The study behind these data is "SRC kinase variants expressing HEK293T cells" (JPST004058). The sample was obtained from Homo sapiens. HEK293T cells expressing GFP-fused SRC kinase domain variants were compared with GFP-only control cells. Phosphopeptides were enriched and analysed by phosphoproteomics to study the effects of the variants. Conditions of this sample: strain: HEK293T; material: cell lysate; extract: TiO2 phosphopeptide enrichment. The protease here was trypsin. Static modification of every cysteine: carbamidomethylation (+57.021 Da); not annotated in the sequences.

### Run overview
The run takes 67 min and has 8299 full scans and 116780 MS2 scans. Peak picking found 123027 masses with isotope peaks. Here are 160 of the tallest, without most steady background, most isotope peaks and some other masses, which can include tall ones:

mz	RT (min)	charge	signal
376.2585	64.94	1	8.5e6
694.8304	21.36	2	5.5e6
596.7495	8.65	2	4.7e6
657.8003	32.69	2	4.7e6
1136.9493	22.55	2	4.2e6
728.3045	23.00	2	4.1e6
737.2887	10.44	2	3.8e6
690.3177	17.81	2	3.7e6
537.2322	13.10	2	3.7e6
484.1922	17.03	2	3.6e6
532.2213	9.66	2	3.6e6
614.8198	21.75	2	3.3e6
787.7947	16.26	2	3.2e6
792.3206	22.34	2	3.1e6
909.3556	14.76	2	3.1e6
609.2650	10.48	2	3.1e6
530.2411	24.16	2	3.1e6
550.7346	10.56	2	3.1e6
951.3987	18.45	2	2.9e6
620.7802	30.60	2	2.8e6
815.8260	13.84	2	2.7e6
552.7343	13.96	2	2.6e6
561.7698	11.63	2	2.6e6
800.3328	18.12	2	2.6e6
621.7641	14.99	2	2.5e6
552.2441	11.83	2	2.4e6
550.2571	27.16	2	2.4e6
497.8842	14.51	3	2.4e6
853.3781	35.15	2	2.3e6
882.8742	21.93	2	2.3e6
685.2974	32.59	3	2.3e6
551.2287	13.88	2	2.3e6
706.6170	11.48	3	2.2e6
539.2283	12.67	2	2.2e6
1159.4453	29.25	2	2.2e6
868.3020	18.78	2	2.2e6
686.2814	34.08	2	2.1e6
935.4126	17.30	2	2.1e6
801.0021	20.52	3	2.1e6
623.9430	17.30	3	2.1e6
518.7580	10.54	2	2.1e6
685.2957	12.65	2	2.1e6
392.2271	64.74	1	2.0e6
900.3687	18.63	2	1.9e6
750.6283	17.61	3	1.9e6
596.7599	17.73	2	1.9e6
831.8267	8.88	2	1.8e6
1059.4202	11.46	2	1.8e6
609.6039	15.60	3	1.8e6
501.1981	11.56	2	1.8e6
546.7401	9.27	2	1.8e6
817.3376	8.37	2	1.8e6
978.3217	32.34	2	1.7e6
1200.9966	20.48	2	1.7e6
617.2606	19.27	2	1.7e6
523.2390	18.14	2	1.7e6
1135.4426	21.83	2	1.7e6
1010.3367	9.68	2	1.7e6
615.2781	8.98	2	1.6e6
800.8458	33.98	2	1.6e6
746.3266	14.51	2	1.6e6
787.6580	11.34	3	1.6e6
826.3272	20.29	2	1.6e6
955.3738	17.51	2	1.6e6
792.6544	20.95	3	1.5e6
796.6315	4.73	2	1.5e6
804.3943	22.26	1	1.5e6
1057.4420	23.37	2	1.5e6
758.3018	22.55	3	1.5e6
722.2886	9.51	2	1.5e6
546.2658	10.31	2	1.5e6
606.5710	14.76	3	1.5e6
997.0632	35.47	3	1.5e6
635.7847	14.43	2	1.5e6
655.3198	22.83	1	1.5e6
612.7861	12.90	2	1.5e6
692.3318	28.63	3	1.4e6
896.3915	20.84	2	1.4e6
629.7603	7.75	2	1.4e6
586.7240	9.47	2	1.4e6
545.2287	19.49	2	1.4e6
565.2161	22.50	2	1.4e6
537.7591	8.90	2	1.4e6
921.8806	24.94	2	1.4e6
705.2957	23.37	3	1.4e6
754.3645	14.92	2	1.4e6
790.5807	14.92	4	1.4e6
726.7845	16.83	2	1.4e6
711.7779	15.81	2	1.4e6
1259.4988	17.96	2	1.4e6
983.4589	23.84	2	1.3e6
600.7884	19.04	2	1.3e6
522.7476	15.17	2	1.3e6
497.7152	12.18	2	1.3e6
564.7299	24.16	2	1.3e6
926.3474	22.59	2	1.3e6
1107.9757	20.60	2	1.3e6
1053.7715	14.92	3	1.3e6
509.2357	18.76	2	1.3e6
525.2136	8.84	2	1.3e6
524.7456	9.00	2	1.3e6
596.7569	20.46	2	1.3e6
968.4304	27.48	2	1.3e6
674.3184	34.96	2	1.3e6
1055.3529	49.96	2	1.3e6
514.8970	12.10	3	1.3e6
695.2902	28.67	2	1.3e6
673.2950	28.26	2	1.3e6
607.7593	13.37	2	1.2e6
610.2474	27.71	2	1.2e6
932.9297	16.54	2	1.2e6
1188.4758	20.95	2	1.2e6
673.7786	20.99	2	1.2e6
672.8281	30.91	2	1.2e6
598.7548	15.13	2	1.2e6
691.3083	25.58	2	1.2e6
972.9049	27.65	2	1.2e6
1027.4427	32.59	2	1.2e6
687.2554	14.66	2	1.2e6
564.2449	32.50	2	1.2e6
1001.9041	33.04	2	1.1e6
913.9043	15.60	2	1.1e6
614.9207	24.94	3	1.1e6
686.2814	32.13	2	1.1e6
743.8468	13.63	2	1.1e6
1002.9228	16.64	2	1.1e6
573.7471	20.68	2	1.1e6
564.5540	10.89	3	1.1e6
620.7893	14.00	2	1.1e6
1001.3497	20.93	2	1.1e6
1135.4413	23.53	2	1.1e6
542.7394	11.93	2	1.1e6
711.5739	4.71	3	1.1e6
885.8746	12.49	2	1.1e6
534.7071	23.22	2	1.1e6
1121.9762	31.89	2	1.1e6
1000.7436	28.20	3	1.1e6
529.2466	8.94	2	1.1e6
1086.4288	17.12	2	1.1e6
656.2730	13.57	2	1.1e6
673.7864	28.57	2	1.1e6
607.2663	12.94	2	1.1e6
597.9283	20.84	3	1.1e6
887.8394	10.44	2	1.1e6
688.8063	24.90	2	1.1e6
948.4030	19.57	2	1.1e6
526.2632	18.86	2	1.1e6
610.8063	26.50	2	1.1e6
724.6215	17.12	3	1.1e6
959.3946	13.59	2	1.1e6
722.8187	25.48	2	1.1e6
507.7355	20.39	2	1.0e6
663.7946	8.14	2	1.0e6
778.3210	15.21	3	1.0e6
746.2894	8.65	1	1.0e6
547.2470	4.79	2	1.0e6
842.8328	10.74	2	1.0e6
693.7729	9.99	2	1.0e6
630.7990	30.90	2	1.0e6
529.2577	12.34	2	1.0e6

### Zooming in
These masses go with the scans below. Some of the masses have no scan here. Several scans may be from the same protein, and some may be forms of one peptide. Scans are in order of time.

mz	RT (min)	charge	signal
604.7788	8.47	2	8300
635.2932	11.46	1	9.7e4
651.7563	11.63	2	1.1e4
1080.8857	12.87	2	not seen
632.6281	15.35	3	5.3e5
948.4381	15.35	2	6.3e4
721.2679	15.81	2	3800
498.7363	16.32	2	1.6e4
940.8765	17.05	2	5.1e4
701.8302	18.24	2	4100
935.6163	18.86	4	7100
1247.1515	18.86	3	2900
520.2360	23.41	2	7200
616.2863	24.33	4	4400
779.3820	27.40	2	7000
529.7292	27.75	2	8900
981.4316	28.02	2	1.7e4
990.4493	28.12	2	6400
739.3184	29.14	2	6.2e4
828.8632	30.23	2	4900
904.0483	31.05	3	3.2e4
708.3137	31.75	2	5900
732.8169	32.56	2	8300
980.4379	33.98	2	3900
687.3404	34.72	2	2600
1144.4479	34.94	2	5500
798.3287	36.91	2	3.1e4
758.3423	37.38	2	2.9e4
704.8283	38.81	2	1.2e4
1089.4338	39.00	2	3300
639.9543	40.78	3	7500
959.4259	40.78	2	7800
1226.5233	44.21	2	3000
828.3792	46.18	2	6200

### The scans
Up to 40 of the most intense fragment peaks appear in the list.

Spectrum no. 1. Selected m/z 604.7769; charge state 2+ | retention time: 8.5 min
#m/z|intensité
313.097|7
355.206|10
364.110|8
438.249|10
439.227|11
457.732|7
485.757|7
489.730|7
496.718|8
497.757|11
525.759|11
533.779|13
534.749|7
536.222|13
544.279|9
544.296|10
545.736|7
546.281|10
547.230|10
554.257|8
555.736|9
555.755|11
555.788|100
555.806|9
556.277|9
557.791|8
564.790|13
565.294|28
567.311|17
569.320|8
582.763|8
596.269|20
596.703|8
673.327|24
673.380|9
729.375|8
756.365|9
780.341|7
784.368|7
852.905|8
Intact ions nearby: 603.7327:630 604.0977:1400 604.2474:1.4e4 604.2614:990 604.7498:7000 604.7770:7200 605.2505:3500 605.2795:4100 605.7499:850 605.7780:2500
Top candidate: TPRT[Phospho]PASQDR
Probability: 90%
From: Cell division cycle 5-like protein (CDC5L, Q99459)
Fragment annotation:
b3: 355.206
b4-H3PO4: 438.249
y8-H2O²⁺: 496.718
b4: 536.222
y9-NH3²⁺: 545.736
y9²⁺: 554.257
prec-H3PO4²⁺: 555.788
prec-NH3²⁺: 596.269
y6: 673.327
y7-H3PO4: 756.365

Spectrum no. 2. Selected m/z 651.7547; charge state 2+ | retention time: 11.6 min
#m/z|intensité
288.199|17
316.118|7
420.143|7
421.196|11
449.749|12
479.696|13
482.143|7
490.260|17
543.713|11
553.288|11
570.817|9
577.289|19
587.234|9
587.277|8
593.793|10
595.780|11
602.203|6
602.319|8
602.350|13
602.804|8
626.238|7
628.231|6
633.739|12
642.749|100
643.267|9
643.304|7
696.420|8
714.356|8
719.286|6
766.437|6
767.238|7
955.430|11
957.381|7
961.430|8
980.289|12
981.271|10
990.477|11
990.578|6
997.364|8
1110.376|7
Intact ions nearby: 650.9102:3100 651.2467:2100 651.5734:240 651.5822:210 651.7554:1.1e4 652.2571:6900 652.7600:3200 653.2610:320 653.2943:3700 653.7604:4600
Top candidate: ESEY[Phospho]HSSDLR
Probability: 98%
From: Centrosome-associated protein ALMS1 (ALMS1, Q8TCU4)
Fragment annotation:
y2: 288.199
y4: 490.260
y8²⁺: 543.713
y5: 577.289
y9²⁺: 587.234
prec-H2O²⁺: 642.749
y6: 714.356
y7: 957.381
b9-H2O: 1110.376

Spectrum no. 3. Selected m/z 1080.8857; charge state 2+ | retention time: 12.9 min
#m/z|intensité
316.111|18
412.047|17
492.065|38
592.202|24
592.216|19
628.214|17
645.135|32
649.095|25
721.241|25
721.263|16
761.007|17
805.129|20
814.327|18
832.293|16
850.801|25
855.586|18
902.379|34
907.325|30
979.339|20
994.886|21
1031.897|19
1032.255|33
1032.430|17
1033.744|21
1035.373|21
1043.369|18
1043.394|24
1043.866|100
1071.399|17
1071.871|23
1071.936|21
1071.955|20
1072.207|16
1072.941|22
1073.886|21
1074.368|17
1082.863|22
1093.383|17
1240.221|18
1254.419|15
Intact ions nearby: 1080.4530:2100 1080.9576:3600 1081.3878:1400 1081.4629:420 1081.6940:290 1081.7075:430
Top candidate: KAEQGS[Phospho]EEEGEGEEEEEEG
Probability: 75%
From: ATP-binding cassette sub-family F member 1 (ABCF1, Q8NE71), if the peptide is right
Fragment annotation:
y3-H2O: 316.111
y5: 592.216
y6: 721.263
y7-H2O: 832.293
y8: 907.325
prec-H3PO4²⁺: 1031.897
b18²⁺: 1043.369
prec-H2O²⁺: 1071.871
y10: 1093.383

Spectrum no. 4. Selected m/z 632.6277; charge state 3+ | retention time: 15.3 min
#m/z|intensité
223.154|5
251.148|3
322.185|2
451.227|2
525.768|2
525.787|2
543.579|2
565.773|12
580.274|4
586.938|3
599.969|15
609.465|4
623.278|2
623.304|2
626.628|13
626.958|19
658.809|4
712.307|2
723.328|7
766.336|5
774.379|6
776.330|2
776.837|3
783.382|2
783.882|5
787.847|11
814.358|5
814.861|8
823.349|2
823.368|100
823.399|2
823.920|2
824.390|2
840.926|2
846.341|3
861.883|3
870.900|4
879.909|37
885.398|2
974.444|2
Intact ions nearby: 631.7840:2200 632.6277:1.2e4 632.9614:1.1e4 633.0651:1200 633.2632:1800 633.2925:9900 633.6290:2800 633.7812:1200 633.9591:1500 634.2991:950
Top candidate: HIAEEADRKY[Phospho]EEVAR
Probability: 99%
From: Isoform 2 of Tropomyosin alpha-3 chain (TPM3, P06753-2) (or a close relative)
Fragment annotation:
a2: 223.154
b2: 251.148
b3: 322.185
b4: 451.227
b9²⁺: 525.768
y8²⁺: 565.773
b5: 580.274
y14³⁺: 586.938
prec-H3PO4³⁺: 599.969
y9²⁺: 623.278
prec-H2O³⁺: 626.628
prec-NH3³⁺: 626.958
y10²⁺: 658.809
y11²⁺: 723.328
b7: 766.336
b12²⁺: 776.330
b12²⁺+i: 776.837
y12²⁺: 787.847
y13-H2O²⁺: 814.358
y13-NH3²⁺: 814.861
y13²⁺: 823.368
y6: 846.341
y14-H2O²⁺: 870.900
y14²⁺: 879.909
y7: 974.444

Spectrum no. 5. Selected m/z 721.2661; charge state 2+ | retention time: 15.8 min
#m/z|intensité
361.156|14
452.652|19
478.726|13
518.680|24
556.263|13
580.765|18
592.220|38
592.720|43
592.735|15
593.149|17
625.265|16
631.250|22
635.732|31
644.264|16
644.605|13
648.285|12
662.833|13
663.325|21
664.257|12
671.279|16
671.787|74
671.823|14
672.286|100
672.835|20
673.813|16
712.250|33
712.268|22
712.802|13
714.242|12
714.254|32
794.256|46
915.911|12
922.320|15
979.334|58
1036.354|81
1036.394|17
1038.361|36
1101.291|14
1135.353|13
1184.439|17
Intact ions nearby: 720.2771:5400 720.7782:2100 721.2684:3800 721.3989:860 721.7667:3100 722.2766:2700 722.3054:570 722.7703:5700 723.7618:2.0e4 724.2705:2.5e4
Top candidate: NGSFGGQY[Phospho]SECR
Probability: 99%
From: A-kinase anchor protein 8 (AKAP8, O43823)
Fragment annotation:
y6-H2O²⁺: 452.652
y8²⁺: 518.680
y9²⁺: 592.220
y9²⁺+i: 592.720
b7-NH3: 631.250
y10²⁺: 635.732
b7: 648.285
prec-H3PO4²⁺: 672.286
prec-H2O²⁺: 712.250
y5: 794.256
y6: 922.320
y7: 979.334
y8: 1036.354

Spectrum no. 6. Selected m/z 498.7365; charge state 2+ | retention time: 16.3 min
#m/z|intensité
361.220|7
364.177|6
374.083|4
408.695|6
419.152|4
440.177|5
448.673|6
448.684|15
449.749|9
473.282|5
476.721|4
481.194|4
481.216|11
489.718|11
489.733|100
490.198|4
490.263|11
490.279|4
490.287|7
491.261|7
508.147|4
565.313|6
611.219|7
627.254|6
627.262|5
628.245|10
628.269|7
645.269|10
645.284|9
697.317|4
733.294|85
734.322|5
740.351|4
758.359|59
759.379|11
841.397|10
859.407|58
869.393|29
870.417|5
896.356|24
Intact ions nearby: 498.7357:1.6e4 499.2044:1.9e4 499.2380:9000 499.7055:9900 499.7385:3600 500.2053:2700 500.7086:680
Top candidate: HTIQVY[Phospho]R
Probability: 98%
From: Ubiquitin thioesterase otulin (OTULIN, Q96BN8)
Fragment annotation:
prec-H3PO4²⁺: 449.749
prec-H2O²⁺: 489.733
y4-H2O: 627.262
y4-NH3: 628.245
y4: 645.269
y5: 758.359
y6-H2O: 841.397
y6: 859.407

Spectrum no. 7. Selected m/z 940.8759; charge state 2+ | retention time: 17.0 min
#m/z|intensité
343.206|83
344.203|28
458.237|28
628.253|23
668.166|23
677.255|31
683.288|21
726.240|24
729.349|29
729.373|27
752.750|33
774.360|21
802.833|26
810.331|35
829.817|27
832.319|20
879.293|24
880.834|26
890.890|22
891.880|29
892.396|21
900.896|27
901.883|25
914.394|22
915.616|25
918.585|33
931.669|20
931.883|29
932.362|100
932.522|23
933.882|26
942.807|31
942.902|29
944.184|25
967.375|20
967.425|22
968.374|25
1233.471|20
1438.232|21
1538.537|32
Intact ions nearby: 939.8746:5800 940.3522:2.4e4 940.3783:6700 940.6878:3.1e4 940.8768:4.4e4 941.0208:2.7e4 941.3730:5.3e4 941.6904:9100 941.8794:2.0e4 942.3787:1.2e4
Top candidate: NGSFGGQY[Phospho]SECRDPAR
Probability: 70%
Close rivals: NGSFGGQYS[Phospho]ECRDPAR (15%)
The doubt is over which residue is modified.
From: A-kinase anchor protein 8 (AKAP8, O43823)
Fragment annotation for the first candidate:
y3: 343.206
y4: 458.237
y6: 774.360
y13-H2O²⁺: 802.833
prec-H3PO4²⁺: 891.880
prec-H2O²⁺: 931.883
prec-NH3²⁺: 932.362
y9: 1233.471
b13: 1538.537

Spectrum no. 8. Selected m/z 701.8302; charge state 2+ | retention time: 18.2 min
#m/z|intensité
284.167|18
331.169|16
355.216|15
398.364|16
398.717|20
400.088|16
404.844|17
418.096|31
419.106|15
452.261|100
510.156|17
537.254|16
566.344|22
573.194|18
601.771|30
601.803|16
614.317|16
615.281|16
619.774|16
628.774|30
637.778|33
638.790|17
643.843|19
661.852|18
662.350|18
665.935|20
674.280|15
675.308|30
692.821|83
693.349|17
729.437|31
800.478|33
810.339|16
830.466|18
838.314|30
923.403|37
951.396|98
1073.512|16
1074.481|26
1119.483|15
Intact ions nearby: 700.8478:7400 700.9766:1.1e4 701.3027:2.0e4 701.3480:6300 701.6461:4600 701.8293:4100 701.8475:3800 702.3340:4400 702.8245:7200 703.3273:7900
Top candidate: SLEY[Phospho]QHLPAHK
Probability: 99%
From: Zinc finger SWIM domain-containing protein 6 (ZSWIM6, Q9HCJ5)
Fragment annotation:
y2: 284.167
y3: 355.216
y4: 452.261
y8²⁺: 537.254
b4: 573.194
y9²⁺: 601.771
b10-H2O²⁺: 619.774
b10²⁺: 628.774
prec-H2O²⁺: 692.821
y7: 830.466
b6: 838.314
a7: 923.403
b7: 951.396
y8: 1073.512
b9: 1119.483

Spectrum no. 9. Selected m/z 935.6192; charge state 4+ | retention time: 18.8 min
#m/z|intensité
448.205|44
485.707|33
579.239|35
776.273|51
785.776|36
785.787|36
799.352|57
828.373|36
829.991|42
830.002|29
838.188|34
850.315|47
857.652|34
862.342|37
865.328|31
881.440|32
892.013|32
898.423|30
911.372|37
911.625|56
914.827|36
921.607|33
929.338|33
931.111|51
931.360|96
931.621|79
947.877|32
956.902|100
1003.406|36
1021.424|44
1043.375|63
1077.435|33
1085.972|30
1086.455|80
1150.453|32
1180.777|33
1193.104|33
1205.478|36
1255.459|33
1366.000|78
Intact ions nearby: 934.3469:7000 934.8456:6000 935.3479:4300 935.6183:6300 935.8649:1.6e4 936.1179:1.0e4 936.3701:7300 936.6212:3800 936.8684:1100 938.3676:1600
Top candidate: KAEQGS[Phospho]EEEGEGEEEEEEGGESKADDPY[Phospho]AHLSK
Probability: 90%
From: ATP-binding cassette sub-family F member 1 (ABCF1, Q8NE71)
Fragment annotation:
y7²⁺: 448.205
b9-H3PO4²⁺: 485.707
b14-H2O²⁺: 776.273
y14²⁺: 799.352
b16-H3PO4²⁺: 865.328
prec-H2O⁴⁺: 931.111
prec-NH3⁴⁺: 931.360
y17²⁺: 956.902
y18²⁺: 1021.424
b18²⁺: 1043.375
y19-NH3²⁺: 1077.435
y20²⁺: 1150.453
y31³⁺: 1180.777

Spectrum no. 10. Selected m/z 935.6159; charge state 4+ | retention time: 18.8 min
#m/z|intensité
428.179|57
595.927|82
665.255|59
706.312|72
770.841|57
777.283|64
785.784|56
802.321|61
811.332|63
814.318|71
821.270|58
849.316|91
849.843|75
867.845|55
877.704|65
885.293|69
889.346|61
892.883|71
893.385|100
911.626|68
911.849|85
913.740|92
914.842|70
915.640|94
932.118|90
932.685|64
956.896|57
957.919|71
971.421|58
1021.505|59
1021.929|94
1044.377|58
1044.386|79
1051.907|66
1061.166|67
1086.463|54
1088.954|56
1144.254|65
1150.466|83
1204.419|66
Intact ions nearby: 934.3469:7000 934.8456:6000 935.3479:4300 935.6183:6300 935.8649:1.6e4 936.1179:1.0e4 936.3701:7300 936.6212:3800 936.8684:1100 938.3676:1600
Top candidate: KAEQGS[Phospho]EEEGEGEEEEEEGGESKADDPY[Phospho]AHLSK
Probability: 55%
From: ATP-binding cassette sub-family F member 1 (ABCF1, Q8NE71), if the peptide is right
Fragment annotation:
y12²⁺: 706.312
y13²⁺: 770.841
y17²⁺: 956.896
y20²⁺: 1150.466

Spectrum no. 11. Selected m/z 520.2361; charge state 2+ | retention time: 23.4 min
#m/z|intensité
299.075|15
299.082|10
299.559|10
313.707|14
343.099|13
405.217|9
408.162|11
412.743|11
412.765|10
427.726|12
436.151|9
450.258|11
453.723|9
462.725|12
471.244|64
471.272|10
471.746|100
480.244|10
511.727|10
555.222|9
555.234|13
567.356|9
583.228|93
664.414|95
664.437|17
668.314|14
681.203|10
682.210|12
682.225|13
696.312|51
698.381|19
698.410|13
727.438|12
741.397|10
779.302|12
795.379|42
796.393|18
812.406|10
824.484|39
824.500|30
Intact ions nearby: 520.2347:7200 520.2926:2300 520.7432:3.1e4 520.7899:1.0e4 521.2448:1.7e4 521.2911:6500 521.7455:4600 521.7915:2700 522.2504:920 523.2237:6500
Top candidate: S[Phospho]NDHFIVK
Probability: 99%
From: CASP8-associated protein 2 (CASP8AP2, Q9UKL3)
Fragment annotation:
y7-H2O²⁺: 427.726
b4-H3PO4: 436.151
prec-H3PO4²⁺: 471.244
prec-NH3²⁺: 511.727
b5-H3PO4: 583.228
b5: 681.203
b6-H3PO4: 696.312
y6-NH3: 741.397
b7-H3PO4: 795.379

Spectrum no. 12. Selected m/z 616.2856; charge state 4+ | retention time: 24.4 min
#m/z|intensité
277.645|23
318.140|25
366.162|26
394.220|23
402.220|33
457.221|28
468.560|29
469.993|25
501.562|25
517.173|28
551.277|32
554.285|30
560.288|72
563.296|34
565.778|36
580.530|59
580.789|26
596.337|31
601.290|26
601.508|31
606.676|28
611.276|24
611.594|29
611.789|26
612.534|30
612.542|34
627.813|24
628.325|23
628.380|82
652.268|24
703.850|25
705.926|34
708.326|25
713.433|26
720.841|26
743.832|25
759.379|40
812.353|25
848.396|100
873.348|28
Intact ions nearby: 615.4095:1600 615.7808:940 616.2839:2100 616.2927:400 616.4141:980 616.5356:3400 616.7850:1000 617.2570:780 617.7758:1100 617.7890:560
Top candidate: no peptide assigned

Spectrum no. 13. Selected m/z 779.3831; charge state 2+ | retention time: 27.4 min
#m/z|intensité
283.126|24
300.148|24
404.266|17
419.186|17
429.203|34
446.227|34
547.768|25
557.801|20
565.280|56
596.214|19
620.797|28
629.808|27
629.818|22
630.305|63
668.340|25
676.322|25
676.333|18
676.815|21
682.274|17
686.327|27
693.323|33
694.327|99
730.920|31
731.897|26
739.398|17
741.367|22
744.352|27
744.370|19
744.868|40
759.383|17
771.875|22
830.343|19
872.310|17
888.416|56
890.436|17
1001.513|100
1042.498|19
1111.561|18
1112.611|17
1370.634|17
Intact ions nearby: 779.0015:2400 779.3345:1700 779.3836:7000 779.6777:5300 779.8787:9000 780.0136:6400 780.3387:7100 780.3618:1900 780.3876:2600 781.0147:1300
Top candidate: AVEEQIEY[Phospho]LQKK
Probability: 99%
From: E3 ubiquitin-protein ligase BRE1A (RNF20, Q5VTR2)
Fragment annotation:
b4: 429.203
y8²⁺: 565.280
y9-H2O²⁺: 620.797
y9²⁺: 629.808
y10²⁺: 694.327
y5: 759.383
y6: 888.416
y7: 1001.513
y8-H2O: 1111.561
y10-NH3: 1370.634

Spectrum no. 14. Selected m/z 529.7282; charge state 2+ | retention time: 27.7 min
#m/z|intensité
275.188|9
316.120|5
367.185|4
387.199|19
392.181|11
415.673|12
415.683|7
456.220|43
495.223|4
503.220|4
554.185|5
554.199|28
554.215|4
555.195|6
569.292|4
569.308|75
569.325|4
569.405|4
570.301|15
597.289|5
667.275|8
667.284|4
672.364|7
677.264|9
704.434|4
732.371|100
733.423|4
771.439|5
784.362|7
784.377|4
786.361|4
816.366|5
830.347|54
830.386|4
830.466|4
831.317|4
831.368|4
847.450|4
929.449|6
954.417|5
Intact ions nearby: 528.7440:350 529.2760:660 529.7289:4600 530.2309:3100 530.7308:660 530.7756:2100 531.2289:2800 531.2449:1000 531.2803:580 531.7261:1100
Top candidate: DIYLS[Phospho]PDR
Probability: 90%
From: U2 small nuclear ribonucleoprotein auxiliary factor 35 kDa subunit-related protein 2 (ZRSR2, Q15696)
Fragment annotation:
y3: 387.199
b3: 392.181
y6²⁺: 415.673
y4-H3PO4: 456.220
y4: 554.199
y5-H3PO4: 569.308
y5: 667.284
y6-H3PO4: 732.371
b7-H3PO4: 786.361
y6: 830.347

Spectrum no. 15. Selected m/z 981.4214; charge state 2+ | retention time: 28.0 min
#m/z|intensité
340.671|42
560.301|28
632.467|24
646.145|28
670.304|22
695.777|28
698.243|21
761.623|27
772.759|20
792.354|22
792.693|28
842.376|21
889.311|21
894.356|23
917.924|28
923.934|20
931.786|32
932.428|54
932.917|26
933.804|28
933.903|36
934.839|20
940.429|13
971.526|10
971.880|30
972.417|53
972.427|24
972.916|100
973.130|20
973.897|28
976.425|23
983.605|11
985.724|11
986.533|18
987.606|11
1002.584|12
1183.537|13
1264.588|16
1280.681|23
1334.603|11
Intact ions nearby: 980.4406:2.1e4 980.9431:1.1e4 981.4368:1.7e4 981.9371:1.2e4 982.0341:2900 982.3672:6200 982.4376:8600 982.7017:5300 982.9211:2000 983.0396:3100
Top candidate: EASRSS[Phospho]PVEFECINEK
Probability: 30%
Close rivals: EAS[Phospho]RSSPVEFECINEK (20%); EASRS[Phospho]SPVEFECINEK (10%)
The doubt is over which residue is modified.
From: Copine-3 (CPNE3, O75131), if the peptide is right
Fragment annotation for the first candidate:
b6: 698.243
y6: 792.354
b8: 894.356
prec-H3PO4²⁺: 932.428
prec-H2O²⁺: 972.417
prec-NH3²⁺: 972.916
y10: 1264.588

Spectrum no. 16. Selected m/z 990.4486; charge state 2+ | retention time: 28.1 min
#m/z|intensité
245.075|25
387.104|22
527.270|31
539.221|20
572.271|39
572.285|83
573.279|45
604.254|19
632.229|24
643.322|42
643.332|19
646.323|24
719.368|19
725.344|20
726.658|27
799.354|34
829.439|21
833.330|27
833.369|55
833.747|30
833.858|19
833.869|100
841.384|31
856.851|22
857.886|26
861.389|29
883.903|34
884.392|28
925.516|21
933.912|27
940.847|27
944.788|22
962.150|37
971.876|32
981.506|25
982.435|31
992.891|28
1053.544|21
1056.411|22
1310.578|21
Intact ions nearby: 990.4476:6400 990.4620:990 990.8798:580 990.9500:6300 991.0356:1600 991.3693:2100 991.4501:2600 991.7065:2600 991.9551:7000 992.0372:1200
Top candidate: NVTPNSY[Phospho]AEPLAAPGGGER
Probability: 70%
Close rivals: NVTPNS[Phospho]YAEPLAAPGGGER (15%)
The doubt is over which residue is modified.
From: Homeobox protein Hox-C10 (HOXC10, Q9NYD6)
Fragment annotation for the first candidate:
y11²⁺: 527.270
y6: 572.285
y7: 643.322
y16²⁺: 833.369
y16²⁺+i: 833.869
y17²⁺: 883.903
y11: 1053.544
b9: 1056.411

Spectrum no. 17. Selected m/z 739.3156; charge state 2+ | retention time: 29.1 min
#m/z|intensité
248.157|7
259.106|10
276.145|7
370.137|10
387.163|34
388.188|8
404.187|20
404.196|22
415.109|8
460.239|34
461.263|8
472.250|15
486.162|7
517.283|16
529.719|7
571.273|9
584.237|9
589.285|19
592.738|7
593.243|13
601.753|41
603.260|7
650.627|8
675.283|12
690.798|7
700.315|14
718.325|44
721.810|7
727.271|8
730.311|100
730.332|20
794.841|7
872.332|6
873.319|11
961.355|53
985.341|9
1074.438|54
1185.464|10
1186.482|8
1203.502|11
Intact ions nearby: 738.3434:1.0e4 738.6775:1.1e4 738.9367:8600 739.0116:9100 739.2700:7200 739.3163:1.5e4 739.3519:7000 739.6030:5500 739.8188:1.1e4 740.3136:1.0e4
Top candidate: QFQLY[Phospho]EEPDTK
Probability: 99%
From: A-kinase anchor protein 8 (AKAP8, O43823)
Fragment annotation:
y2: 248.157
b2-NH3: 259.106
b3-NH3: 387.163
b3: 404.196
y4: 460.239
int(LY[Phospho]E): 486.162
b4: 517.283
y5-H2O: 571.273
y5: 589.285
y9-H2O²⁺: 592.738
y9-NH3²⁺: 593.243
y9²⁺: 601.753
y10²⁺: 675.283
y6-H2O: 700.315
y6: 718.325
prec-H2O²⁺: 730.311
b6-NH3: 872.332
y7: 961.355
y8: 1074.438
y9-NH3: 1185.464

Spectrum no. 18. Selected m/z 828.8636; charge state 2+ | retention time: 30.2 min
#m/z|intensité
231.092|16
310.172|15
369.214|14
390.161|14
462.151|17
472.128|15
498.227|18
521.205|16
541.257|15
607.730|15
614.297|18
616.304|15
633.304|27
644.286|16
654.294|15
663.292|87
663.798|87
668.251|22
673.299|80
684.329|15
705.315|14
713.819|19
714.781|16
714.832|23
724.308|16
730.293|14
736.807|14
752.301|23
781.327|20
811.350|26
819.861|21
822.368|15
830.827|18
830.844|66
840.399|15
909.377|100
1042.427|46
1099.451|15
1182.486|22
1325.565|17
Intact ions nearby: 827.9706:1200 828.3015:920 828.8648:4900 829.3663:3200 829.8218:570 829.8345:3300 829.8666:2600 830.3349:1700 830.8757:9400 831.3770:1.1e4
Top candidate: TETPSVSSSLY[Phospho]SYR
Probability: 50%
Close rivals: TETPSVSSSLYSY[Phospho]R (35%)
The doubt is over which residue is modified.
From: Centrosome-associated protein ALMS1 (ALMS1, Q8TCU4)
Fragment annotation for the first candidate:
b5-H2O: 498.227
y11-H2O²⁺: 654.294
y11²⁺: 663.292
y11²⁺+i: 663.798
y4: 668.251
b7-H2O: 684.329
y12-NH3²⁺: 705.315
y12²⁺: 713.819
y5: 781.327
prec-H2O²⁺: 819.861
y8: 1042.427
y11: 1325.565

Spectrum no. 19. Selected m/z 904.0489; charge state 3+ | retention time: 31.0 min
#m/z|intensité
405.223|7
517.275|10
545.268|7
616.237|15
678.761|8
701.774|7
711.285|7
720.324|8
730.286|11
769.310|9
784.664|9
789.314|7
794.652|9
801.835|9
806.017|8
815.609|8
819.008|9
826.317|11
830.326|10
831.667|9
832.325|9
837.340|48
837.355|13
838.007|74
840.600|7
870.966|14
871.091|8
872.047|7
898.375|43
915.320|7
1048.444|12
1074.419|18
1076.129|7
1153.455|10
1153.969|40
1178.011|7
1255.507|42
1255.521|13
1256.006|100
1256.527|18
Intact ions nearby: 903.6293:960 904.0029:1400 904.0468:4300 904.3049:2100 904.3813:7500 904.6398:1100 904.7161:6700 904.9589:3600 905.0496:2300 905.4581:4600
Top candidate: TVGFGTNNSEHITY[Phospho]LEHNPY[Phospho]EK
Probability: 55%
From: Cell division cycle 5-like protein (CDC5L, Q99459), if the peptide is right
Fragment annotation:
b6-H2O: 545.268
y4: 616.237
y5: 730.286
y20³⁺: 837.340
prec-NH3³⁺: 898.375
y16²⁺: 1074.419
y18²⁺: 1153.455
y20²⁺: 1255.507
y20²⁺+i: 1256.006

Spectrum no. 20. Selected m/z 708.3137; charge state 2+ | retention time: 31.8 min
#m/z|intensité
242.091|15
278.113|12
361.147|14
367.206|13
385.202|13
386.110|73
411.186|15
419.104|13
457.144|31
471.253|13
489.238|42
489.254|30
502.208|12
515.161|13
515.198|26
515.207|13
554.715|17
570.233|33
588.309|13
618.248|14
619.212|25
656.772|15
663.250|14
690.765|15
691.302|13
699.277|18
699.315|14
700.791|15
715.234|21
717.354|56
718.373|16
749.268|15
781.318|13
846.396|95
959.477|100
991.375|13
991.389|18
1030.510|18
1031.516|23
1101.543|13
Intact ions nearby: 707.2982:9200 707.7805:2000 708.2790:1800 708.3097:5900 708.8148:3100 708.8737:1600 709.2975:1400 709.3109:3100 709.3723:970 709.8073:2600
Top candidate: Y[Phospho]AAALEEVADGAR
Probability: 99%
From: Protein DGCR6L (DGCR6L, Q9BY27)
Fragment annotation:
b3: 386.110
b4: 457.144
y5: 489.238
b5: 570.233
y6: 588.309
b6: 699.277
prec-H2O²⁺: 699.315
y7: 717.354
y8: 846.396
y9: 959.477
y10: 1030.510
y10+i: 1031.516
y11: 1101.543

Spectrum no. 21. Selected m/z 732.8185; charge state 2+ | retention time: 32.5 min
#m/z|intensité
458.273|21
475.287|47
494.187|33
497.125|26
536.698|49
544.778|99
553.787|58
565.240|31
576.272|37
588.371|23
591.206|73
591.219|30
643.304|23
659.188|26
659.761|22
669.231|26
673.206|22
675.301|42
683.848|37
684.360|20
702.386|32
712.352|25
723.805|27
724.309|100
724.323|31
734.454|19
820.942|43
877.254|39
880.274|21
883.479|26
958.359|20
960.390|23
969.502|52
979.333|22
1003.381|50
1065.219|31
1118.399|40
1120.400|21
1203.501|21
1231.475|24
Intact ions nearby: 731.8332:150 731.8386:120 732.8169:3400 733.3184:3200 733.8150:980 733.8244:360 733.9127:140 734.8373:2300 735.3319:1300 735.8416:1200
Top candidate: DY[Phospho]HSYMLQISK
Probability: 99%
From: STAGA complex 65 subunit gamma (SUPT7L, O94864)
Fragment annotation:
y4: 475.287
y9-H2O²⁺: 544.778
y9²⁺: 553.787
y5: 588.371
b10²⁺: 659.761
y10²⁺: 675.301
y6-NH3: 702.386
prec-H2O²⁺: 723.805
b6: 877.254
y8: 969.502
b8: 1118.399
b9: 1231.475

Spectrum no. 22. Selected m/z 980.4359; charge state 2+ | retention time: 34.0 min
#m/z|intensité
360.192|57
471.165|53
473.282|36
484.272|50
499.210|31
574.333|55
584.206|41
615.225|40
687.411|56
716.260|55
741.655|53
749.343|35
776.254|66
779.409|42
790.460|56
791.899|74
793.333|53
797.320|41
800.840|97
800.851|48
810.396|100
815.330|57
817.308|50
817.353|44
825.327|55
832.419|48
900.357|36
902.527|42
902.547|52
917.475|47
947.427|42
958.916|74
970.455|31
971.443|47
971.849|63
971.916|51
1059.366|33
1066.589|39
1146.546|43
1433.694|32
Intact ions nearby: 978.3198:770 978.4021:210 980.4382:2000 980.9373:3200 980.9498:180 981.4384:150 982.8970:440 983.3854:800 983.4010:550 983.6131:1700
Top candidate: VY[Phospho]GAGSSLY[Phospho]GGTITINAR
Probability: 45%
Close rivals: VY[Phospho]GAGSS[Phospho]LYGGTITINAR (10%); VYGAGSS[Phospho]LY[Phospho]GGTITINAR (10%); VYGAGS[Phospho]SLY[Phospho]GGTITINAR (10%)
The doubt is over which residue is modified.
From: E3 ubiquitin-protein ligase BRE1A (RNF20, Q5VTR2), if the peptide is right
Fragment annotation for the first candidate:
y3: 360.192
b4: 471.165
y4: 473.282
y5: 574.333
b6: 615.225
y6: 687.411
b8-H2O: 797.320
b8: 815.330
prec-H2O²⁺: 971.443
prec-NH3²⁺: 971.916

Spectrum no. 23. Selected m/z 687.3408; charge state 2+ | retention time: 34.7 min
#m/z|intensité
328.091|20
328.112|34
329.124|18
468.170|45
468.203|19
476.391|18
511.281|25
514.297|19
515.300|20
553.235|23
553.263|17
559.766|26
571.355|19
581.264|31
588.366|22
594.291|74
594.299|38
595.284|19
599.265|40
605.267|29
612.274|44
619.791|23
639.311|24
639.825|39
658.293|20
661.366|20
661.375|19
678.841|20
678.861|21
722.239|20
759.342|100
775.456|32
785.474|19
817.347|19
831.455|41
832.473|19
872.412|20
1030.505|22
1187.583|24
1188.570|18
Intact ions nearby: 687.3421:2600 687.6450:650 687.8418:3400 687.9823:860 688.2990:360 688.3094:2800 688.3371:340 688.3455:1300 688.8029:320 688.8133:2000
Top candidate: SVLY[Phospho]NESLQLK
Probability: 45%
From: E3 ubiquitin-protein ligase BRE1A (RNF20, Q5VTR2), if the peptide is right
Fragment annotation:
y5-NH3: 571.355
y5: 588.366
y9²⁺: 594.291
y7: 831.455
y9: 1187.583

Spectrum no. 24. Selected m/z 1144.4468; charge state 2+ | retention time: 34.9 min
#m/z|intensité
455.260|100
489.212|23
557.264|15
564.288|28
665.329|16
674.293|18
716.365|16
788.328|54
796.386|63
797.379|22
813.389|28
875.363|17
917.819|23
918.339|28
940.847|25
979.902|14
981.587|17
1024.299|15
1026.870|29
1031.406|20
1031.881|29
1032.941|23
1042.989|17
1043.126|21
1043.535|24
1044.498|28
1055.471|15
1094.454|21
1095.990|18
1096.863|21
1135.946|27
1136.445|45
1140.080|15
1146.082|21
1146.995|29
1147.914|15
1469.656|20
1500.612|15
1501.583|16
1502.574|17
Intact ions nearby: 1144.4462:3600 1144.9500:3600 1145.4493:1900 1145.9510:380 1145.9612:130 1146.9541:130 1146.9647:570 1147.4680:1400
Top candidate: LNINPEDGMADY[Phospho]SDPSY[Phospho]VK
Probability: 30%
Close rivals: LNINPEDGMADYS[Phospho]DPSY[Phospho]VK (20%); LNINPEDGMADY[Phospho]SDPS[Phospho]YVK (20%); LNINPEDGMADY[Phospho]S[Phospho]DPSYVK (10%)
The doubt is over which residue is modified.
From: Cell division cycle 5-like protein (CDC5L, Q99459), if the peptide is right
Fragment annotation for the first candidate:
b4: 455.260
y3: 489.212
y6: 788.328
b7: 796.386
y7: 875.363
b10: 1055.471
prec-NH3²⁺: 1135.946
prec-NH3²⁺+i: 1136.445

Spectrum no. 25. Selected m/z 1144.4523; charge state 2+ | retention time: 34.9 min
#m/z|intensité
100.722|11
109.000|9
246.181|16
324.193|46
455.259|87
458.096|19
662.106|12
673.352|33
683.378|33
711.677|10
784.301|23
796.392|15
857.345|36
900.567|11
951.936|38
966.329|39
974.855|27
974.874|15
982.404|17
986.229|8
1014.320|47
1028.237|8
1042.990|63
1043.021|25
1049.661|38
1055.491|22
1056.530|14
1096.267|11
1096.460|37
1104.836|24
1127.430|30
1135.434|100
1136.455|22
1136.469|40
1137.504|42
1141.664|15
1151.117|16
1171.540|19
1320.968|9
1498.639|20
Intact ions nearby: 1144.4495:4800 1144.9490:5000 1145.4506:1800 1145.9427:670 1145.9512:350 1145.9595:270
Top candidate: LNINPEDGMADYS[Phospho]DPS[Phospho]YVK
Probability: 30%
Close rivals: LNINPEDGMADYSDPS[Phospho]Y[Phospho]VK (25%); LNINPEDGMADYS[Phospho]DPSY[Phospho]VK (20%); LNINPEDGMADY[Phospho]SDPS[Phospho]YVK (5%)
The doubt is over which residue is modified.
From: Cell division cycle 5-like protein (CDC5L, Q99459)
Fragment annotation for the first candidate:
y2: 246.181
b3-NH3: 324.193
b4: 455.259
b7: 796.392
y7-H3PO4: 857.345
b10: 1055.491
prec-H2O²⁺: 1135.434

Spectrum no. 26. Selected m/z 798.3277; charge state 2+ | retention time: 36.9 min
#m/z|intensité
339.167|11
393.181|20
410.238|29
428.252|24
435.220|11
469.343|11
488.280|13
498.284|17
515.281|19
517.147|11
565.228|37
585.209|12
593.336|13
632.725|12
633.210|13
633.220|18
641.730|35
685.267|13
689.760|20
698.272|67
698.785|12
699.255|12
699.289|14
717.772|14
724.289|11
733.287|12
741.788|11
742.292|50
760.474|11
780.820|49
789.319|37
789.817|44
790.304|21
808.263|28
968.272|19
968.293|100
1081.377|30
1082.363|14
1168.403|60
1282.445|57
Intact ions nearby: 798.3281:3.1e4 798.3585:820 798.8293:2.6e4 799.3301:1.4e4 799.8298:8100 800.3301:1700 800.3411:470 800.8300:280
Top candidate: ISLNSLCY[Phospho]GDMDK
Probability: 99%
From: Copine-3 (CPNE3, O75131)
Fragment annotation:
y3: 393.181
b4-H2O: 410.238
b4: 428.252
b5: 515.281
y5: 565.228
y10-H2O²⁺: 632.725
y10²⁺: 641.730
y11-NH3²⁺: 689.760
y11²⁺: 698.272
y12²⁺: 741.788
prec-H2O²⁺: 789.319
prec-NH3²⁺: 789.817
y6: 808.263
y7: 968.293
y8: 1081.377
y9: 1168.403
y10: 1282.445

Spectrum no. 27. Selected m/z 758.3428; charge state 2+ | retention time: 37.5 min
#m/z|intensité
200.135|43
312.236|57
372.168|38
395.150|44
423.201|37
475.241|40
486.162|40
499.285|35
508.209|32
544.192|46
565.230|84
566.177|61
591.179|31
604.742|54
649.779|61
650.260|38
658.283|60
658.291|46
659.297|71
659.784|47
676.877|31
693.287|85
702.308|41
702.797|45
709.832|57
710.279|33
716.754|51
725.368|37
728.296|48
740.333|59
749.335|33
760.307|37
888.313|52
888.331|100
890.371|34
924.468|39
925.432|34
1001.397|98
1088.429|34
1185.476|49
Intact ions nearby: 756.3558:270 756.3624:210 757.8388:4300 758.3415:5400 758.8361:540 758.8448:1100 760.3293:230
Compared with scan 26, this peptide measures about 79.97 Da lighter. The peaks in common include that scan's y5. Moved by the same mass, divided by the ion's charge: scan 26's y6 to 728.296, y7 to 888.331, y8 to 1001.397, y9 to 1088.429, y11²⁺ to 658.283.
Top candidate: ISLNSLCYGDMDK
Probability: 99%
From: Copine-3 (CPNE3, O75131)
Fragment annotation:
y4: 508.209
y5: 565.230
y11-NH3²⁺: 649.779
y11²⁺: 658.283
y12-NH3²⁺: 693.287
y6-H2O: 710.279
y6: 728.296
prec-H2O²⁺: 749.335
y7: 888.331
y8: 1001.397
y9: 1088.429
y10-NH3: 1185.476

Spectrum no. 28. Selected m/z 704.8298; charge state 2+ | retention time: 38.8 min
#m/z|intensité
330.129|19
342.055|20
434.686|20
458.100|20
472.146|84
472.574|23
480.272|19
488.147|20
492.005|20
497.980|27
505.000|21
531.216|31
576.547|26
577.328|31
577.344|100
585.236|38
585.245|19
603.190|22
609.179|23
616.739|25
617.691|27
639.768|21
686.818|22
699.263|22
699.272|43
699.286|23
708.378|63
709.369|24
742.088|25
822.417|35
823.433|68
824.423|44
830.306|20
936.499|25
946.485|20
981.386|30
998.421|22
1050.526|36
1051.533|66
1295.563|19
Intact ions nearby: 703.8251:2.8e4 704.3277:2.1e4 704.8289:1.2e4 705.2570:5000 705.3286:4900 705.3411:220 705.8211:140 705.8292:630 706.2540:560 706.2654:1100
Top candidate: no confident match

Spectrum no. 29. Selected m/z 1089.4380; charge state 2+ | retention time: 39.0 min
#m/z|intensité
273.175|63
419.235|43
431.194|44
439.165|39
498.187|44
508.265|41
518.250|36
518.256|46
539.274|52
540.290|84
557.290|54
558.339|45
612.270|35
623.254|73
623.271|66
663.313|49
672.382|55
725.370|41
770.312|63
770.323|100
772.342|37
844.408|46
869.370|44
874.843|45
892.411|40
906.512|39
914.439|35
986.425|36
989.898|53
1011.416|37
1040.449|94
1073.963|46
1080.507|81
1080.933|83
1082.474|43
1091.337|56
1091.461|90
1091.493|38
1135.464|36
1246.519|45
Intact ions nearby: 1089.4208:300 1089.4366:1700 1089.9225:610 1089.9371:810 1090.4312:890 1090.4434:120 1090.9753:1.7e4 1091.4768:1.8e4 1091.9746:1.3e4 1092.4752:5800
Top candidate: AEGEAEEESDFDVFPSS[Phospho]PR
Probability: 40%
Close rivals: AEGEAEEESDFDVFPS[Phospho]SPR (20%)
The doubt is over which residue is modified.
From: Hsp90 co-chaperone Cdc37-like 1 (CDC37L1, Q7L3B6), if the peptide is right
Fragment annotation for the first candidate:
y3: 439.165
y5: 623.254
y6: 770.323
prec-H3PO4²⁺: 1040.449
prec-NH3²⁺: 1080.933
y10: 1246.519

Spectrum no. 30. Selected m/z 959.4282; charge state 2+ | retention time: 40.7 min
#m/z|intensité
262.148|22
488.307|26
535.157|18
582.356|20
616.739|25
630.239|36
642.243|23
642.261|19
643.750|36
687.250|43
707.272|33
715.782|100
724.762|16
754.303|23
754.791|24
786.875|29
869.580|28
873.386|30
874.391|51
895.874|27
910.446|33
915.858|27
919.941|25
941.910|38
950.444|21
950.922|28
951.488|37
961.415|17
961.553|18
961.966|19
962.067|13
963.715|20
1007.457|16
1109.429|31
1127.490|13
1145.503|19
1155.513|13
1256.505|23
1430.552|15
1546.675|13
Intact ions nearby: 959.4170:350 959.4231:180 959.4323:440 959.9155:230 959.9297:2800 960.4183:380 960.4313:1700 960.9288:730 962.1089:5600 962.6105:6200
Top candidate: TAAQCLEHY[Phospho]EFLLDK
Probability: 90%
From: Cell division cycle 5-like protein (CDC5L, Q99459)
Fragment annotation:
y4: 488.307
b10²⁺: 642.243
b11-NH3²⁺: 707.272
b11²⁺: 715.782
y13²⁺: 873.386
prec-H3PO4²⁺: 910.446
prec-NH3²⁺: 950.922
y7: 1007.457
y8-NH3: 1127.490
b11: 1430.552
y11: 1546.675

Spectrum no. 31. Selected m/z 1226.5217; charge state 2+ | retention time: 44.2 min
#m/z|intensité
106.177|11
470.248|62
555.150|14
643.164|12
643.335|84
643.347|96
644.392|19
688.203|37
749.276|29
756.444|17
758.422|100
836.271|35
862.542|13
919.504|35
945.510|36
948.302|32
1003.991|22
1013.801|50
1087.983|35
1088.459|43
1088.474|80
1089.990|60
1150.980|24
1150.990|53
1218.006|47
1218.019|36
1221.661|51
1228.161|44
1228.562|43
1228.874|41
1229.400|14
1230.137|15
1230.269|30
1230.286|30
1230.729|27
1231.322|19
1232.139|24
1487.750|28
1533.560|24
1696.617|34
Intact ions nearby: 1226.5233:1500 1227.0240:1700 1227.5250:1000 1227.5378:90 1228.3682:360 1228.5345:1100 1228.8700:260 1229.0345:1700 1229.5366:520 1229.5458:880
Top candidate: YNPMY[Phospho]SEPVDQEYLPEELR
Probability: 90%
From: ATPase WRNIP1 (WRNIP1, Q96S55)
Fragment annotation:
y5: 643.347
y6: 756.444
b6: 836.271
y7: 919.504
b7-NH3: 948.302
y17²⁺: 1087.983
prec-NH3²⁺: 1218.006
y12: 1487.750
b12: 1533.560
b13: 1696.617

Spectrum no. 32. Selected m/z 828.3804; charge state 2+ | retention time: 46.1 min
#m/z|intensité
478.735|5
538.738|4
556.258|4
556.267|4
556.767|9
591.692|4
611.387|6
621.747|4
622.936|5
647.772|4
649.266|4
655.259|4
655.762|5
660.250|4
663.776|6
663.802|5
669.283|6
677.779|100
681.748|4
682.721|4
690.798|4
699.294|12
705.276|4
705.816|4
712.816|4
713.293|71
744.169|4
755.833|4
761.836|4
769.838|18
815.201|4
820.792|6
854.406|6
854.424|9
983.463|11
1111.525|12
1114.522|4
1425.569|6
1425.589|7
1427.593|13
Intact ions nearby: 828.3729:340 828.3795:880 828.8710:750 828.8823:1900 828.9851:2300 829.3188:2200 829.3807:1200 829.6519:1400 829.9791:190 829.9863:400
Top candidate: IRDLLY[Phospho]EQY[Phospho]AIV
Probability: 99%
From: Cleavage and polyadenylation specificity factor subunit 2 (CPSF2, Q9P2I0)
Fragment annotation:
b8²⁺: 556.267
b5: 611.387
b9²⁺: 677.779
b10²⁺: 713.293
int(Y[Phospho]EQY[Phospho]): 744.169
b11²⁺: 769.838
b6: 854.424
b7: 983.463
b8: 1111.525
b10: 1425.589

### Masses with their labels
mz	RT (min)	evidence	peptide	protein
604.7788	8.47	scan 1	TPRT[Phospho]PASQDR	CDC5L
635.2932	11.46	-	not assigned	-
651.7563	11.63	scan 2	ESEY[Phospho]HSSDLR	ALMS1
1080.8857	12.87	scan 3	KAEQGS[Phospho]EEEGEGEEEEEEG (uncertain)	ABCF1, if the peptide is right
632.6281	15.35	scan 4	HIAEEADRKY[Phospho]EEVAR	TPM3 (or a close relative)
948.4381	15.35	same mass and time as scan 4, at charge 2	HIAEEADRKY[Phospho]EEVAR	TPM3 (or a close relative)
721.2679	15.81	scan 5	NGSFGGQY[Phospho]SECR	AKAP8
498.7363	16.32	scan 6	HTIQVY[Phospho]R	OTULIN
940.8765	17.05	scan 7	NGSFGGQY[Phospho]SECRDPAR (site uncertain)	AKAP8
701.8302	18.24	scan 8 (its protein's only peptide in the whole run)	SLEY[Phospho]QHLPAHK	ZSWIM6 (rests on one peptide)
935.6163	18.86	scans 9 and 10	KAEQGS[Phospho]EEEGEGEEEEEEGGESKADDPY[Phospho]AHLSK	ABCF1
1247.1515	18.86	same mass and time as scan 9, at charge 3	KAEQGS[Phospho]EEEGEGEEEEEEGGESKADDPY[Phospho]AHLSK	ABCF1
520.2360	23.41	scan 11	S[Phospho]NDHFIVK	CASP8AP2
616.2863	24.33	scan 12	not assigned	-
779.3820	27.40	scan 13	AVEEQIEY[Phospho]LQKK	RNF20
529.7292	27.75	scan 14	DIYLS[Phospho]PDR	ZRSR2
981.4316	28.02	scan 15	EASRSS[Phospho]PVEFECINEK (only a guess)	CPNE3, if the peptide is right
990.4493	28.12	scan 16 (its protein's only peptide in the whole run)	NVTPNSY[Phospho]AEPLAAPGGGER (site uncertain)	HOXC10 (rests on one peptide)
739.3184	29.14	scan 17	QFQLY[Phospho]EEPDTK	AKAP8
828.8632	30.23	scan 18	TETPSVSSSLY[Phospho]SYR (site uncertain)	ALMS1
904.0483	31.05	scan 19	TVGFGTNNSEHITY[Phospho]LEHNPY[Phospho]EK (uncertain)	CDC5L, if the peptide is right
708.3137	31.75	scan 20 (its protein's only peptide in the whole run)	Y[Phospho]AAALEEVADGAR	DGCR6L (rests on one peptide)
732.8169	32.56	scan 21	DY[Phospho]HSYMLQISK	SUPT7L
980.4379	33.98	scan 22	VY[Phospho]GAGSSLY[Phospho]GGTITINAR (only a guess)	RNF20, if the peptide is right
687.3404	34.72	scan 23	SVLY[Phospho]NESLQLK (only a guess)	RNF20, if the peptide is right
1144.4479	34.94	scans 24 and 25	LNINPEDGMADYS[Phospho]DPS[Phospho]YVK (site uncertain)	CDC5L
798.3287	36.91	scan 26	ISLNSLCY[Phospho]GDMDK	CPNE3
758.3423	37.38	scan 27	ISLNSLCYGDMDK	CPNE3
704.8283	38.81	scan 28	not assigned	-
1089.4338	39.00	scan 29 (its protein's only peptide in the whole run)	AEGEAEEESDFDVFPSS[Phospho]PR (only a guess)	CDC37L1, if the peptide is right (rests on one peptide)
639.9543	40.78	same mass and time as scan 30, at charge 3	TAAQCLEHY[Phospho]EFLLDK	CDC5L
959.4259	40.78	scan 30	TAAQCLEHY[Phospho]EFLLDK	CDC5L
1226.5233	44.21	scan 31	YNPMY[Phospho]SEPVDQEYLPEELR	WRNIP1
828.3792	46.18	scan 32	IRDLLY[Phospho]EQY[Phospho]AIV	CPSF2

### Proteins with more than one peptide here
- Scans 1, 25 and 30: 3 peptides of Cell division cycle 5-like protein (CDC5L, Q99459). These scans cover residues 92-106, 352-361 and 448-466 of its 802 residues. Scans 19 and 24 may belong here too.
- Scans 2 and 18: 2 peptides of Centrosome-associated protein ALMS1 (ALMS1, Q8TCU4). These scans cover residues 450-459 and 1702-1715 of its 4168 residues.
- Scans 5, 7 and 17: 3 peptides of A-kinase anchor protein 8 (AKAP8, O43823). These scans cover residues 163-178 and 307-317 of its 692 residues.